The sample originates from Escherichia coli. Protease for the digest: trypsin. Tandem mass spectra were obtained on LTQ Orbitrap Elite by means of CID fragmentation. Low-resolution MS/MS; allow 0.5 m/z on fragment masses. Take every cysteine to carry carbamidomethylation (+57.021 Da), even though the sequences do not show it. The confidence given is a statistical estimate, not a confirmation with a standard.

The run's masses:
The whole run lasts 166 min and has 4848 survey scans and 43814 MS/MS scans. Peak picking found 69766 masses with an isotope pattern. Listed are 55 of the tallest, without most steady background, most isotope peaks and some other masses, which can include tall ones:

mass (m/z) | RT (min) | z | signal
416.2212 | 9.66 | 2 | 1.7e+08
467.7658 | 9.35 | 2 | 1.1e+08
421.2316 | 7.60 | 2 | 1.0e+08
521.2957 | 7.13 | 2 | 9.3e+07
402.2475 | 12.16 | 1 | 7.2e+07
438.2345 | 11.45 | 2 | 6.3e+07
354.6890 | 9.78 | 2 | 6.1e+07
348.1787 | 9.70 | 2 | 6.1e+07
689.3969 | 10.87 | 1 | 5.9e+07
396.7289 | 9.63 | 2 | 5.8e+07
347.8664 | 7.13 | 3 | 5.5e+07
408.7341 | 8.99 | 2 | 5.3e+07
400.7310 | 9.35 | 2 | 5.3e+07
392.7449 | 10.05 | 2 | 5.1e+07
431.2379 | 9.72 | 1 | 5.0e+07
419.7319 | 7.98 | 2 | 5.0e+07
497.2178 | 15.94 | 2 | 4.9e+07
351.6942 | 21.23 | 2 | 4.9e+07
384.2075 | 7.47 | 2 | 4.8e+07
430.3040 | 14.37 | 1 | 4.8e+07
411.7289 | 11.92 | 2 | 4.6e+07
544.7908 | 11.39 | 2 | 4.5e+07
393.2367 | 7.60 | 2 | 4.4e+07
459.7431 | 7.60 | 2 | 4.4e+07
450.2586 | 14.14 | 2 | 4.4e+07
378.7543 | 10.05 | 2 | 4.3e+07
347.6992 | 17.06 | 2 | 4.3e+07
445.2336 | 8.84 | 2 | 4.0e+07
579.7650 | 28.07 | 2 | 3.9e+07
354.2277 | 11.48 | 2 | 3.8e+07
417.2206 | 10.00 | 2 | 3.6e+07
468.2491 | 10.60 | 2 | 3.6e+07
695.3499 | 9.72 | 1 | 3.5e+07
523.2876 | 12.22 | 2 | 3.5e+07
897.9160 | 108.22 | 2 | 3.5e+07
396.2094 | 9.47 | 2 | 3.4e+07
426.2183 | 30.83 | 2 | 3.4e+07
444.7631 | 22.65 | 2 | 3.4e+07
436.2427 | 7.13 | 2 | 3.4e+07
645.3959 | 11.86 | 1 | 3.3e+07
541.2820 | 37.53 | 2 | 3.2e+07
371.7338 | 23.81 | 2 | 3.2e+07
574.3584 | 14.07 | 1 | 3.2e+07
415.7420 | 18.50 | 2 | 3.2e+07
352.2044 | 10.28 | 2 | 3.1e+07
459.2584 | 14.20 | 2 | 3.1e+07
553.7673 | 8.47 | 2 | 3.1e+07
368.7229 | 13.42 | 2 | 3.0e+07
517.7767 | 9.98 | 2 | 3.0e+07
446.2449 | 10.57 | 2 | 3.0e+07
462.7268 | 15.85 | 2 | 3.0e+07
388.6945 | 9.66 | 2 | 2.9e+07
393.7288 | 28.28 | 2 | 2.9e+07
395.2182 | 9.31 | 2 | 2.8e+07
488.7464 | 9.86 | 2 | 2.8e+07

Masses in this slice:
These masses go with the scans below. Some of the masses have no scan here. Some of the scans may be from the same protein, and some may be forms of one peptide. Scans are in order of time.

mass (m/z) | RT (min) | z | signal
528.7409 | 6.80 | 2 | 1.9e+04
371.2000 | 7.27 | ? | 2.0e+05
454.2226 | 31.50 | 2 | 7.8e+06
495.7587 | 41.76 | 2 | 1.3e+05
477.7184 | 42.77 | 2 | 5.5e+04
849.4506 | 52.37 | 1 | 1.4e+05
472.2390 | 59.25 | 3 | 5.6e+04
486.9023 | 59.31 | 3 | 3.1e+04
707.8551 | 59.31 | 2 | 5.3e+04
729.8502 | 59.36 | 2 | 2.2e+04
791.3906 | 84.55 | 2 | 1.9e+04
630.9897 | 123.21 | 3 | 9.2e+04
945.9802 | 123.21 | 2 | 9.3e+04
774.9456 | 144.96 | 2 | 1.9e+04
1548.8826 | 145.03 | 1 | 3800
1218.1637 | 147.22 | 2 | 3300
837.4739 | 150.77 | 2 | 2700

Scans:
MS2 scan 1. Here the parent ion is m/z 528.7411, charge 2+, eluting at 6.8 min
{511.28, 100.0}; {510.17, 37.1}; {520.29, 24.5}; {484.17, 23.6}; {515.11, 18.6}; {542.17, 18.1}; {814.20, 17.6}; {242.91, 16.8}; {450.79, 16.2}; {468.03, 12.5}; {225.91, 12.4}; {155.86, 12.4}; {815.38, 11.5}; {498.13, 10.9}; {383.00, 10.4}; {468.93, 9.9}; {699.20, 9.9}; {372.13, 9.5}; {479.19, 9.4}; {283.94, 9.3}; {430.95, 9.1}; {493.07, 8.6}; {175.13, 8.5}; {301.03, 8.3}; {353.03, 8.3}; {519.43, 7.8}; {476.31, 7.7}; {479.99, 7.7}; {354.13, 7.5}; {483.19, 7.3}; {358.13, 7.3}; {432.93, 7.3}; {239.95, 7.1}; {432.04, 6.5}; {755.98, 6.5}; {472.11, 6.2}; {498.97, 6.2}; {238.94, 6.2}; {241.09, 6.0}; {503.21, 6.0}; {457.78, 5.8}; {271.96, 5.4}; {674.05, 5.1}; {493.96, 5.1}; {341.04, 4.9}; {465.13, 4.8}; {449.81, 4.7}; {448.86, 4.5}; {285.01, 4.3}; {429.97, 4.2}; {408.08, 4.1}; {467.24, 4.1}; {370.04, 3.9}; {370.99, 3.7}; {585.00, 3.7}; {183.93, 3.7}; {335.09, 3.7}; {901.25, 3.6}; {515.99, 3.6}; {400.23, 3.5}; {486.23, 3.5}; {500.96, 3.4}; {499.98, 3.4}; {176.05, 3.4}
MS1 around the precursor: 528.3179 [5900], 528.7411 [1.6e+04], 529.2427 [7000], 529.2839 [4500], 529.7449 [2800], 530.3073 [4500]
Fragment annotation: 155.86 = y1, 283.94 = y2, 383.00 = y3, 498.13 = y4, 699.20 = y6, 814.20 = y7, 242.91 = b2, 674.05 = b6, 901.25 = b8, 225.91 = b2-NH3, 815.38 = y7 isotope
Leading candidate: NQDNSDVKH [99%]

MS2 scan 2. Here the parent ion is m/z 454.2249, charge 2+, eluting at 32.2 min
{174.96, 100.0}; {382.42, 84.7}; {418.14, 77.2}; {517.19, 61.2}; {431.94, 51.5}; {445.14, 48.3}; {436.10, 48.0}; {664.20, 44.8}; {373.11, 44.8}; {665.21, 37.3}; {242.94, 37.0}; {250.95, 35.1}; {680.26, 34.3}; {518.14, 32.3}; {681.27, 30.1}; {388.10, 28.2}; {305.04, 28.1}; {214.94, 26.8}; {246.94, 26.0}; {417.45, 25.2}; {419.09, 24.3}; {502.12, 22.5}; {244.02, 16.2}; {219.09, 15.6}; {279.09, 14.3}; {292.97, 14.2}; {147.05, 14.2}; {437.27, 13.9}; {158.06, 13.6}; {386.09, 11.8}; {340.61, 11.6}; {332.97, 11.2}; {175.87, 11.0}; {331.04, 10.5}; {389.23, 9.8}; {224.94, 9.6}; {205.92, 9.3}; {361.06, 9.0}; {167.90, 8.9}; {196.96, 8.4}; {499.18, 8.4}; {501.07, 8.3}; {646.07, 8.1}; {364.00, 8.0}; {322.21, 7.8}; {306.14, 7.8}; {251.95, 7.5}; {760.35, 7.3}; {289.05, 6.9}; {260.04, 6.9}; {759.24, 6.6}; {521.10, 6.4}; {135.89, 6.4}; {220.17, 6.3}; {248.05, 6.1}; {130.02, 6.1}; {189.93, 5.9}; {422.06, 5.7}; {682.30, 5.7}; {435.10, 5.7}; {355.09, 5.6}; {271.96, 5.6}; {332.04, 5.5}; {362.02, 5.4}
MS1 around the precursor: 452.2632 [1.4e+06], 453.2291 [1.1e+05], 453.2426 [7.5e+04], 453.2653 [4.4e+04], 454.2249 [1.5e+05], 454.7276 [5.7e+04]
Fragment annotation: 147.05 = y1, 244.02 = y2, 373.11 = y3, 502.12 = y4, 665.21 = y5, 242.94 = b2, 664.20 = b5, 130.02 = y1-NH3, 355.09 = y3-H2O, 760.35 = y6-H2O, 224.94 = b2-H2O, 388.10 = b3-H2O, 214.94 = a2, 445.14 = p-H2O++, 135.89 = imm. Y, 389.23 = b3-H2O isotope
Leading candidate: EIYEEPK [99%]

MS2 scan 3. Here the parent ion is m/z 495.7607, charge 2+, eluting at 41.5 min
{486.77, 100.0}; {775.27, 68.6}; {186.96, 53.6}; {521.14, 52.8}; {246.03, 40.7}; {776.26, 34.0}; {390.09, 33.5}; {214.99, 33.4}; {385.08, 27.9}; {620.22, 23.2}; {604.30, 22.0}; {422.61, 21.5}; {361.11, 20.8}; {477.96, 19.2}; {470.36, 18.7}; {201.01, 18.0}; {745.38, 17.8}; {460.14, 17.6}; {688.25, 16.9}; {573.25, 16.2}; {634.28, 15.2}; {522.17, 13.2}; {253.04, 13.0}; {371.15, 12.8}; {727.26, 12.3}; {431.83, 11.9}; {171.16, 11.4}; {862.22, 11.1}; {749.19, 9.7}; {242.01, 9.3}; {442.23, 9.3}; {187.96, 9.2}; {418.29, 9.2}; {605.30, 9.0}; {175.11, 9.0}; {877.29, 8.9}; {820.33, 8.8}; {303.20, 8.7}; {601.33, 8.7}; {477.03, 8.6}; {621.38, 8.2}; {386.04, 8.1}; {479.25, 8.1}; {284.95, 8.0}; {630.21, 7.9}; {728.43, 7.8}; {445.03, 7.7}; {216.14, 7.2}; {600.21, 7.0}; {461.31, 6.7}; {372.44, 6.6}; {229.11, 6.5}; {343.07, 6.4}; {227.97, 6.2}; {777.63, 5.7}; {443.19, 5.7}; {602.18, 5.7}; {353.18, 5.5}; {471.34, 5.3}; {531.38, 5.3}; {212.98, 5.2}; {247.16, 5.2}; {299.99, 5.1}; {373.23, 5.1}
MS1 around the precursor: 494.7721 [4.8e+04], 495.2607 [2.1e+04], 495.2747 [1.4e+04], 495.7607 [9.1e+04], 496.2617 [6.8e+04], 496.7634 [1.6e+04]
Fragment annotation: 246.03 = y2, 361.11 = y3, 460.14 = y4, 573.25 = y5, 688.25 = y6, 775.27 = y7, 862.22 = y8, 431.83 = y8++, 630.21 = b7, 227.97 = y2-H2O, 229.11 = y2-NH3, 343.07 = y3-H2O, 284.95 = b4-H2O, 727.26 = b8-H2O, 486.77 = p-H2O++, 461.31 = y4 isotope, 776.26 = y7 isotope
Leading candidate: AGSSDIVDVK [99%]

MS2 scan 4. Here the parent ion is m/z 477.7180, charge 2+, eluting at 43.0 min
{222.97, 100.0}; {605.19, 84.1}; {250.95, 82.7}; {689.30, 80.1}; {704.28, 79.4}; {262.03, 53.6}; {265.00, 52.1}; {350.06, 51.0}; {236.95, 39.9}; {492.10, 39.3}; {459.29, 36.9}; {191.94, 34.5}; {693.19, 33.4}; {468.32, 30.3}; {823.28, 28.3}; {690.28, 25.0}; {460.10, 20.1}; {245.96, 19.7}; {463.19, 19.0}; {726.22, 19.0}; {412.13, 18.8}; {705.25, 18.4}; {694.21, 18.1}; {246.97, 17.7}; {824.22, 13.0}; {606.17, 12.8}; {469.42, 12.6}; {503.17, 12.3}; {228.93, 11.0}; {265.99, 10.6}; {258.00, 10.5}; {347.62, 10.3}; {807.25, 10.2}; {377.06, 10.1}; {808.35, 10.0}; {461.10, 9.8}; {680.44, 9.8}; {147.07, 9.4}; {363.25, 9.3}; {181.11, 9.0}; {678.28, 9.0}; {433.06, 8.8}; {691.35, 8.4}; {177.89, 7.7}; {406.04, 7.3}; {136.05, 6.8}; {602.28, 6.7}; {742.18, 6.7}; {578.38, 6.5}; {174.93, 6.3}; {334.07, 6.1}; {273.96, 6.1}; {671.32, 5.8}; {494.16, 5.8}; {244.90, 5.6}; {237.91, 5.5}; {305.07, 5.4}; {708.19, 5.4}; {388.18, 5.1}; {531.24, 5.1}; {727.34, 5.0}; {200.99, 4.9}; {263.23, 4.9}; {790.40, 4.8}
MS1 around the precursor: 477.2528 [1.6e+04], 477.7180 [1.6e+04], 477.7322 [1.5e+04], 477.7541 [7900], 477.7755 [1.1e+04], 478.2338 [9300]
Fragment annotation: 147.07 = y1, 262.03 = y2, 377.06 = y3, 726.22 = y6, 823.28 = y7, 412.13 = y7++, 228.93 = b2, 578.38 = b5, 693.19 = b6, 244.90 = y2-NH3, 708.19 = y6-H2O, 790.40 = b7-H2O, 200.99 = a2, 468.32 = p-H2O++, 136.05 = imm. Y, 694.21 = b6 isotope, 727.34 = y6 isotope, 824.22 = y7 isotope
Leading candidate: MPSYVDDK [98%]

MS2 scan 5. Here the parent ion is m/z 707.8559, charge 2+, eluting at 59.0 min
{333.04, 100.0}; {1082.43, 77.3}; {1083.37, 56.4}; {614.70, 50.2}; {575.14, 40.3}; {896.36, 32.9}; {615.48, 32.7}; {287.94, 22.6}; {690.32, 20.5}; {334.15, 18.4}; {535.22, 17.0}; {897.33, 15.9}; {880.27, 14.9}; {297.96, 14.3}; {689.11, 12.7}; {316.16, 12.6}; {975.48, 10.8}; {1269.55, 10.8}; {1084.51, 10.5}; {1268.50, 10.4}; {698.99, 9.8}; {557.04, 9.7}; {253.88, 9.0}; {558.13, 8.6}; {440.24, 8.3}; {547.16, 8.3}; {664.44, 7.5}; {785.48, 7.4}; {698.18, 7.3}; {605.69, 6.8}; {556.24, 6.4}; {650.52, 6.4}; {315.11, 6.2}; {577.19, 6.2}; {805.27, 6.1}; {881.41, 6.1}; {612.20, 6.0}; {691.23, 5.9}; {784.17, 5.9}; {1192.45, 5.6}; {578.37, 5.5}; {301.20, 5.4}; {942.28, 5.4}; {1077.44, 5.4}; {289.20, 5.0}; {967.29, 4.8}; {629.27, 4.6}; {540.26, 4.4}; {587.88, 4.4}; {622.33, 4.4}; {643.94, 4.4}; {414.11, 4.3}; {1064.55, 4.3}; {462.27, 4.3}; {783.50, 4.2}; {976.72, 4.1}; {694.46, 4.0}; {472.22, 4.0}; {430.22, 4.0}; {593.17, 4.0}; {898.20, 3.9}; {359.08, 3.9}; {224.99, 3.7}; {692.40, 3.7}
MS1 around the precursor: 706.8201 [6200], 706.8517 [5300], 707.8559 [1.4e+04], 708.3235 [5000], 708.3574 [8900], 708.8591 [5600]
Fragment annotation: 333.04 = y2, 535.22 = y4, 975.48 = y8, 614.70 = y10++, 440.24 = b4, 880.27 = b8, 967.29 = b9, 1082.43 = b10, 1268.50 = b11, 315.11 = y2-H2O, 316.16 = y2-NH3, 430.22 = y3-H2O, 1064.55 = b10-H2O, 622.33 = a6, 698.99 = p-H2O++, 881.41 = b8 isotope, 1083.37 = b10 isotope
Leading candidate: GEPRPLTESDWK [99%]

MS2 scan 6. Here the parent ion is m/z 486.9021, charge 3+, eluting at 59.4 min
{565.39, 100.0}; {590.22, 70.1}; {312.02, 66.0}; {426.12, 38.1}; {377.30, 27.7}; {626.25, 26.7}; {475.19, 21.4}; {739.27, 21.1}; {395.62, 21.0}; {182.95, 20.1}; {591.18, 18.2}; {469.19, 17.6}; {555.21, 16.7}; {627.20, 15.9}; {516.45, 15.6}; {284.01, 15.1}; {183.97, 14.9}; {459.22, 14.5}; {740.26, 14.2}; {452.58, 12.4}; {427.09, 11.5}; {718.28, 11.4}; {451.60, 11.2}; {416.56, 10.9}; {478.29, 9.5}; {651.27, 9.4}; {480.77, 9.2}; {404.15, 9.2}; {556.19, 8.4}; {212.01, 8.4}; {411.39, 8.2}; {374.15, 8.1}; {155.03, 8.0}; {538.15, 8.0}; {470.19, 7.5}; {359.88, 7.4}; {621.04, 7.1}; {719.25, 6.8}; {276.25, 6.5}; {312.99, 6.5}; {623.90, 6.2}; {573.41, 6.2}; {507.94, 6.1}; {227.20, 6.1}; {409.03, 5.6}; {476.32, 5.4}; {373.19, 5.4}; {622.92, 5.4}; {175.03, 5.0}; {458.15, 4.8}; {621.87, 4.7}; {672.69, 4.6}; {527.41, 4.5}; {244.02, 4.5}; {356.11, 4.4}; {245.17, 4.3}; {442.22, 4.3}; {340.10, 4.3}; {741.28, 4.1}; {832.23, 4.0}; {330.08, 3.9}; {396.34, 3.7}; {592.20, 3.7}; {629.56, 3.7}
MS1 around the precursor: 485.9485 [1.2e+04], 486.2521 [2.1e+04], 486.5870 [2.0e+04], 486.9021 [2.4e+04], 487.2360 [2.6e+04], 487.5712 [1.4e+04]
Fragment annotation: 175.03 = y1, 276.25 = y2, 395.62 = y6++, 452.58 = y7++, 565.39 = y9++, 377.30 = y9+++, 330.08 = b3, 832.23 = b7, 416.56 = b7++, 312.02 = b3-H2O, 538.15 = b5-H2O, 651.27 = b6-H2O
Leading candidate: EAEPEIYHDVTR [99%]

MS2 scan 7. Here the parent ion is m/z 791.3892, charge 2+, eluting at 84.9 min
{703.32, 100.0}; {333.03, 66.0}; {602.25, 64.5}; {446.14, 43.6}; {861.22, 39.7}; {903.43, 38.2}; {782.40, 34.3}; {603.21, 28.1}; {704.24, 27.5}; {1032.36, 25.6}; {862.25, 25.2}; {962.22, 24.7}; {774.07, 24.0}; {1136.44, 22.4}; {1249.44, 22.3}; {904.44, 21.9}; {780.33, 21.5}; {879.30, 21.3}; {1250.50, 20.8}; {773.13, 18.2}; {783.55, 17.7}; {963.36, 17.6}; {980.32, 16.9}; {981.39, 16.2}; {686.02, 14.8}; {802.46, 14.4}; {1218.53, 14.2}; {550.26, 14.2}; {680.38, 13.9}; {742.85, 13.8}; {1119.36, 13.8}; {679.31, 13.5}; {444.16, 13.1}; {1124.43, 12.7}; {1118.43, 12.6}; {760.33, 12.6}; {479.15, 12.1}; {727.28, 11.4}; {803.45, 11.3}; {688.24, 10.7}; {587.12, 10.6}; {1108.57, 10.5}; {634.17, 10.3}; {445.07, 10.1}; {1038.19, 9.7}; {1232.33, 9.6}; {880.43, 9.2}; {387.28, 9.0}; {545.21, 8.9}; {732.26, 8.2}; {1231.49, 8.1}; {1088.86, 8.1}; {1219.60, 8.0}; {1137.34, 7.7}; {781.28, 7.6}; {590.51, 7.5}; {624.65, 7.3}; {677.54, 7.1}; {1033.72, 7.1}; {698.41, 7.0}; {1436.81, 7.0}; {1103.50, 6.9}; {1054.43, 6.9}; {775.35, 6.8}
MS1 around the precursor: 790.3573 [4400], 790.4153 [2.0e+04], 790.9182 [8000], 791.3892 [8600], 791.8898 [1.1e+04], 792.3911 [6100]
Fragment annotation: 333.03 = y2, 446.14 = y3, 688.24 = y5, 802.46 = y7, 962.22 = y8, 780.33 = b6, 1136.44 = b10, 1249.44 = b11, 727.28 = y6-H2O, 545.21 = b4-H2O, 602.25 = b5-H2O, 1118.43 = b10-H2O, 1119.36 = b10-NH3, 1231.49 = b11-H2O, 1232.33 = b11-NH3, 782.40 = p-H2O++, 781.28 = b6 isotope, 963.36 = y8 isotope, 1137.34 = b10 isotope, 1250.50 = b11 isotope
Leading candidate: M[Oxidation]KTWGCGGLELWK [85%]

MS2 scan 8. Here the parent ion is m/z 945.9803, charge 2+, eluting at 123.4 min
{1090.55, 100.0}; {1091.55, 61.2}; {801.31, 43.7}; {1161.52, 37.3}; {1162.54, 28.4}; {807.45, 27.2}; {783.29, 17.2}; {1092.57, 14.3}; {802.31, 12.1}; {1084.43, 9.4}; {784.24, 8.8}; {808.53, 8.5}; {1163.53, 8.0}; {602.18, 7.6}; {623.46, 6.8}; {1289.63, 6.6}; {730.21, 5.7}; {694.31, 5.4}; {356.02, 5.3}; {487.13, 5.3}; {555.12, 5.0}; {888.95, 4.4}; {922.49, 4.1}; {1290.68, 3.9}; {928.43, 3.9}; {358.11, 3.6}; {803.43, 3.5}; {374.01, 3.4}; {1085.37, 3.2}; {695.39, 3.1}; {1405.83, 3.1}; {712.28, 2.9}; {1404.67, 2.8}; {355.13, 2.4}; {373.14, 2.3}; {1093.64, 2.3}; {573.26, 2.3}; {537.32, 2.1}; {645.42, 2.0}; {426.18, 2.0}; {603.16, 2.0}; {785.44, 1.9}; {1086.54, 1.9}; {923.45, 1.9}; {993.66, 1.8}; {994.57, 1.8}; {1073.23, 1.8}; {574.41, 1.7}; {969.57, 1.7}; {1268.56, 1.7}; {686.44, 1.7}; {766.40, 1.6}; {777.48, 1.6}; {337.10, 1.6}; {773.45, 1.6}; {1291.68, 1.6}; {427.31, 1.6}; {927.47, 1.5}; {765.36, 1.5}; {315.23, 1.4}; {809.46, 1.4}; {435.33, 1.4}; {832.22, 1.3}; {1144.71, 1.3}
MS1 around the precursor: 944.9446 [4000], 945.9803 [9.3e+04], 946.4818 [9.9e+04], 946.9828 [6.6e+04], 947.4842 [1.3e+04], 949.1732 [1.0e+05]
Fragment annotation: 623.46 = y5, 694.31 = y6, 807.45 = y7, 922.49 = y8, 1090.55 = y10, 1161.52 = y11, 1289.63 = y12, 645.42 = y12++, 1404.67 = y13, 358.11 = b3, 487.13 = b4, 602.18 = b5, 730.21 = b6, 801.31 = b7, 1084.43 = b10, 1268.56 = b12, 712.28 = b6-H2O, 783.29 = b7-H2O, 603.16 = b5 isotope, 695.39 = y6 isotope, 802.31 = b7 isotope, 808.53 = y7 isotope, 923.45 = y8 isotope, 1085.37 = b10 isotope, 1091.55 = y10 isotope, 1162.54 = y11 isotope, 1290.68 = y12 isotope, 1405.83 = y13 isotope
Leading candidate: DIEEDKAPADLASTFLR [99%]

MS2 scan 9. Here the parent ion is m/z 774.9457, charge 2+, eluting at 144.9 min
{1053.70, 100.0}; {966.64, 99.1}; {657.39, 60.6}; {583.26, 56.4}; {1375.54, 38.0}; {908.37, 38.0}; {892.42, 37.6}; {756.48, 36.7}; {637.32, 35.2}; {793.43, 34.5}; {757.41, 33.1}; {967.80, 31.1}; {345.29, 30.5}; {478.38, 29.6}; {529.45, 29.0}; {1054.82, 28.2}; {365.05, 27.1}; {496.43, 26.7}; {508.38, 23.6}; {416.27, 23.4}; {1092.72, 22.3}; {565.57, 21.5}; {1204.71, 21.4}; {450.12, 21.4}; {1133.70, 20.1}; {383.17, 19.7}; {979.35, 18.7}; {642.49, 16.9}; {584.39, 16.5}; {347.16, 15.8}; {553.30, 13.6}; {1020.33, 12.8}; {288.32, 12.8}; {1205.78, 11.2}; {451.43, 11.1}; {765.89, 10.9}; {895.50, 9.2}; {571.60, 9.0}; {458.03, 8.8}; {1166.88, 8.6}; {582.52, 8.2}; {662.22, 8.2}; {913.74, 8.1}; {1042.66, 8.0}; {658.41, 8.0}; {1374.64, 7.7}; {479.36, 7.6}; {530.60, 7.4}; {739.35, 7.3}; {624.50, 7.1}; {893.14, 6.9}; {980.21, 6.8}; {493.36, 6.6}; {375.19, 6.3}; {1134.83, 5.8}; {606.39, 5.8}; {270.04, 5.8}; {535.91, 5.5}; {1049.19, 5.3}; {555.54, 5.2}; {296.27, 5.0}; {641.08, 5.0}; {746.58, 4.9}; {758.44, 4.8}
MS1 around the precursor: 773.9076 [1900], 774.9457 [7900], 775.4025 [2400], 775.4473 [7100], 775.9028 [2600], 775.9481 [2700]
Fragment annotation: 288.32 = y2, 345.29 = y3, 416.27 = y4, 529.45 = y5, 657.39 = y6, 756.48 = y7, 966.64 = y9, 1053.70 = y10, 1166.88 = y11, 296.27 = b3, 383.17 = b4, 496.43 = b5, 583.26 = b6, 793.43 = b8, 892.42 = b9, 1133.70 = b11, 1204.71 = b12, 365.05 = b4-H2O, 478.38 = b5-H2O, 765.89 = p-H2O++, 530.60 = y5 isotope, 584.39 = b6 isotope, 658.41 = y6 isotope, 967.80 = y9 isotope, 1054.82 = y10 isotope, 1134.83 = b11 isotope, 1205.78 = b12 isotope
Leading candidate: [Gln->pyro-Glu]-QPSSLSPLVQLAGIR [99%]

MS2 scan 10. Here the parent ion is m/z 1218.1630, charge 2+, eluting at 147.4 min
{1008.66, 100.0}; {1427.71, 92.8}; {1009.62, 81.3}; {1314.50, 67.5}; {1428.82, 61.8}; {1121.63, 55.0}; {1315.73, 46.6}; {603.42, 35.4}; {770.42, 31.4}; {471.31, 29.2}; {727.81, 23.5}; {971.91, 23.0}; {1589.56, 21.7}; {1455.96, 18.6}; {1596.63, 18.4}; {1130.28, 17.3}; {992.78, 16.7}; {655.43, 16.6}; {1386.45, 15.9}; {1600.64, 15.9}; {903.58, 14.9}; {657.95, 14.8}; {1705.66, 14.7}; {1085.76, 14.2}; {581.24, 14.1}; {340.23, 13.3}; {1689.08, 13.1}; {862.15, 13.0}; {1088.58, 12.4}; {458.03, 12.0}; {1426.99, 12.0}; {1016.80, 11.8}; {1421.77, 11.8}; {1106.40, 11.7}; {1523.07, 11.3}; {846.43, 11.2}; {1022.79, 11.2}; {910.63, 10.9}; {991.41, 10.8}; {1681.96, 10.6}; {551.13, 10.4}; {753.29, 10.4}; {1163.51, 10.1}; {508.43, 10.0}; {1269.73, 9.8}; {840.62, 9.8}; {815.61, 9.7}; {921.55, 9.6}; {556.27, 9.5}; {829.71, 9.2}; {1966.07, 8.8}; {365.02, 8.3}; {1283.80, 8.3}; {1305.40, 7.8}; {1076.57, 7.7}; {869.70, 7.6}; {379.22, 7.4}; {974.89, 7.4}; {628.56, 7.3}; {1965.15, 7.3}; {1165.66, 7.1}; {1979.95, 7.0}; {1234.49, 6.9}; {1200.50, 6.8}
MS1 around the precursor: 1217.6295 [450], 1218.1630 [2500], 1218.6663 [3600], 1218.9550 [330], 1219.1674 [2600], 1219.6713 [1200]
Fragment annotation: 471.31 = y4, 840.62 = y7, 1008.66 = y9, 1121.63 = y10, 603.42 = b6, 903.58 = b9, 1016.80 = b10, 1314.50 = b13, 657.95 = b13++, 1427.71 = b14, 1965.15 = b19, 581.24 = y5-H2O, 770.42 = b8-H2O, 1009.62 = y9 isotope, 1428.82 = b14 isotope, 1966.07 = b19 isotope
Leading candidate: [Gln->pyro-Glu]-QAHVALQGDLNALLPALQQPLNQ [99%]

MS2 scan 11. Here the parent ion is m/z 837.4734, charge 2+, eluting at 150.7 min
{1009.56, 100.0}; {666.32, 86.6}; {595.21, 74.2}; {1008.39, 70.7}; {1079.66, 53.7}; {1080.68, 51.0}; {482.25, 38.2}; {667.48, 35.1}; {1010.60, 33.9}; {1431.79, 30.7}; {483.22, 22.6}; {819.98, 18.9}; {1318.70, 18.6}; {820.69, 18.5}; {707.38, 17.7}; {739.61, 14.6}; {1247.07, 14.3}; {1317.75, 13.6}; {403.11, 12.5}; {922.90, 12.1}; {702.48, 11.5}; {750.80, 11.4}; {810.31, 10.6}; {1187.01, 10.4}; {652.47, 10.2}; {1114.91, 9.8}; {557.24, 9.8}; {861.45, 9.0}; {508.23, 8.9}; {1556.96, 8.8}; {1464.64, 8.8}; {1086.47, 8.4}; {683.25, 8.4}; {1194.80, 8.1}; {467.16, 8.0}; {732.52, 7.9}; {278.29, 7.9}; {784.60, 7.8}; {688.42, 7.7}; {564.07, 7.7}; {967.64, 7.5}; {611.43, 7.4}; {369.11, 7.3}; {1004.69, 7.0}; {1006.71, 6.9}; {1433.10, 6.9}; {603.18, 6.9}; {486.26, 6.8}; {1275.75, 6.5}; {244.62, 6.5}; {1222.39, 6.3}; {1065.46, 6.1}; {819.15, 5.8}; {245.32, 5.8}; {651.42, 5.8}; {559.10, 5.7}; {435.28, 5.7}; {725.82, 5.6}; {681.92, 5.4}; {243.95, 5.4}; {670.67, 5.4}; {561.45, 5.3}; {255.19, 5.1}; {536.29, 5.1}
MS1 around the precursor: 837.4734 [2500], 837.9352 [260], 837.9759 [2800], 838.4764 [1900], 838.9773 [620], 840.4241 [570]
Fragment annotation: 1079.66 = y10, 369.11 = b3, 482.25 = b4, 595.21 = b5, 666.32 = b6, 1004.69 = b9, 1317.75 = b12, 652.47 = y6-H2O, 255.19 = b2-NH3, 243.95 = a2, 667.48 = b6 isotope
Leading candidate: [Gln->pyro-Glu]-QCPILAPQLEALLPK [99%]

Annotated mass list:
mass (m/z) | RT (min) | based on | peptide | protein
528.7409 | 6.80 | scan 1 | NQDNSDVKH | yfdI
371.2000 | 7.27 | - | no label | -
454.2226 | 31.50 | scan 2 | EIYEEPK | potA
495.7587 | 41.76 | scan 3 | AGSSDIVDVK | rlmD
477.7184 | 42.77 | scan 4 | MPSYVDDK | yfdI
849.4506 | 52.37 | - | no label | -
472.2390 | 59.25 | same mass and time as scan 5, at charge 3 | GEPRPLTESDWK | gshB
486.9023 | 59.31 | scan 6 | EAEPEIYHDVTR | yigB
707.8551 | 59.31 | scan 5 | GEPRPLTESDWK | gshB
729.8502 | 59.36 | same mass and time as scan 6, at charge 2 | EAEPEIYHDVTR | yigB
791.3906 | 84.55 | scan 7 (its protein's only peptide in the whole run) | M[Oxidation]KTWGCGGLELWK | IS30 family transposase (A0AAN1AM85) (rests on one peptide)
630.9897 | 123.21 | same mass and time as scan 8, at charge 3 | DIEEDKAPADLASTFLR | rodZ
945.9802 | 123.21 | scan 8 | DIEEDKAPADLASTFLR | rodZ
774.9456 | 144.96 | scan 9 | [Gln->pyro-Glu]-QPSSLSPLVQLAGIR | potA
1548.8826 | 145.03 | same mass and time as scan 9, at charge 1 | [Gln->pyro-Glu]-QPSSLSPLVQLAGIR | potA
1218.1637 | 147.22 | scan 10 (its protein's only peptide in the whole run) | [Gln->pyro-Glu]-QAHVALQGDLNALLPALQQPLNQ | ilvG (rests on one peptide)
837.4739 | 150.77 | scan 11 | [Gln->pyro-Glu]-QCPILAPQLEALLPK | rlmD

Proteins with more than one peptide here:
- Scans 1 and 4: 2 peptides of Uncharacterized protein YfdI (yfdI, P76507). These scans cover residues 254-261 and 435-443 of its 443 residues.
- Scans 2 and 9: 2 peptides of Spermidine/putrescine import ATP-binding protein PotA (potA, P69876). These scans cover residues 10-24 and 234-240 of its 378 residues.
- Scans 3 and 11: 2 peptides of 23S rRNA (uracil(1939)-C(5))-methyltransferase RlmD (rlmD, P55135). These scans cover residues 151-175 of its 433 residues.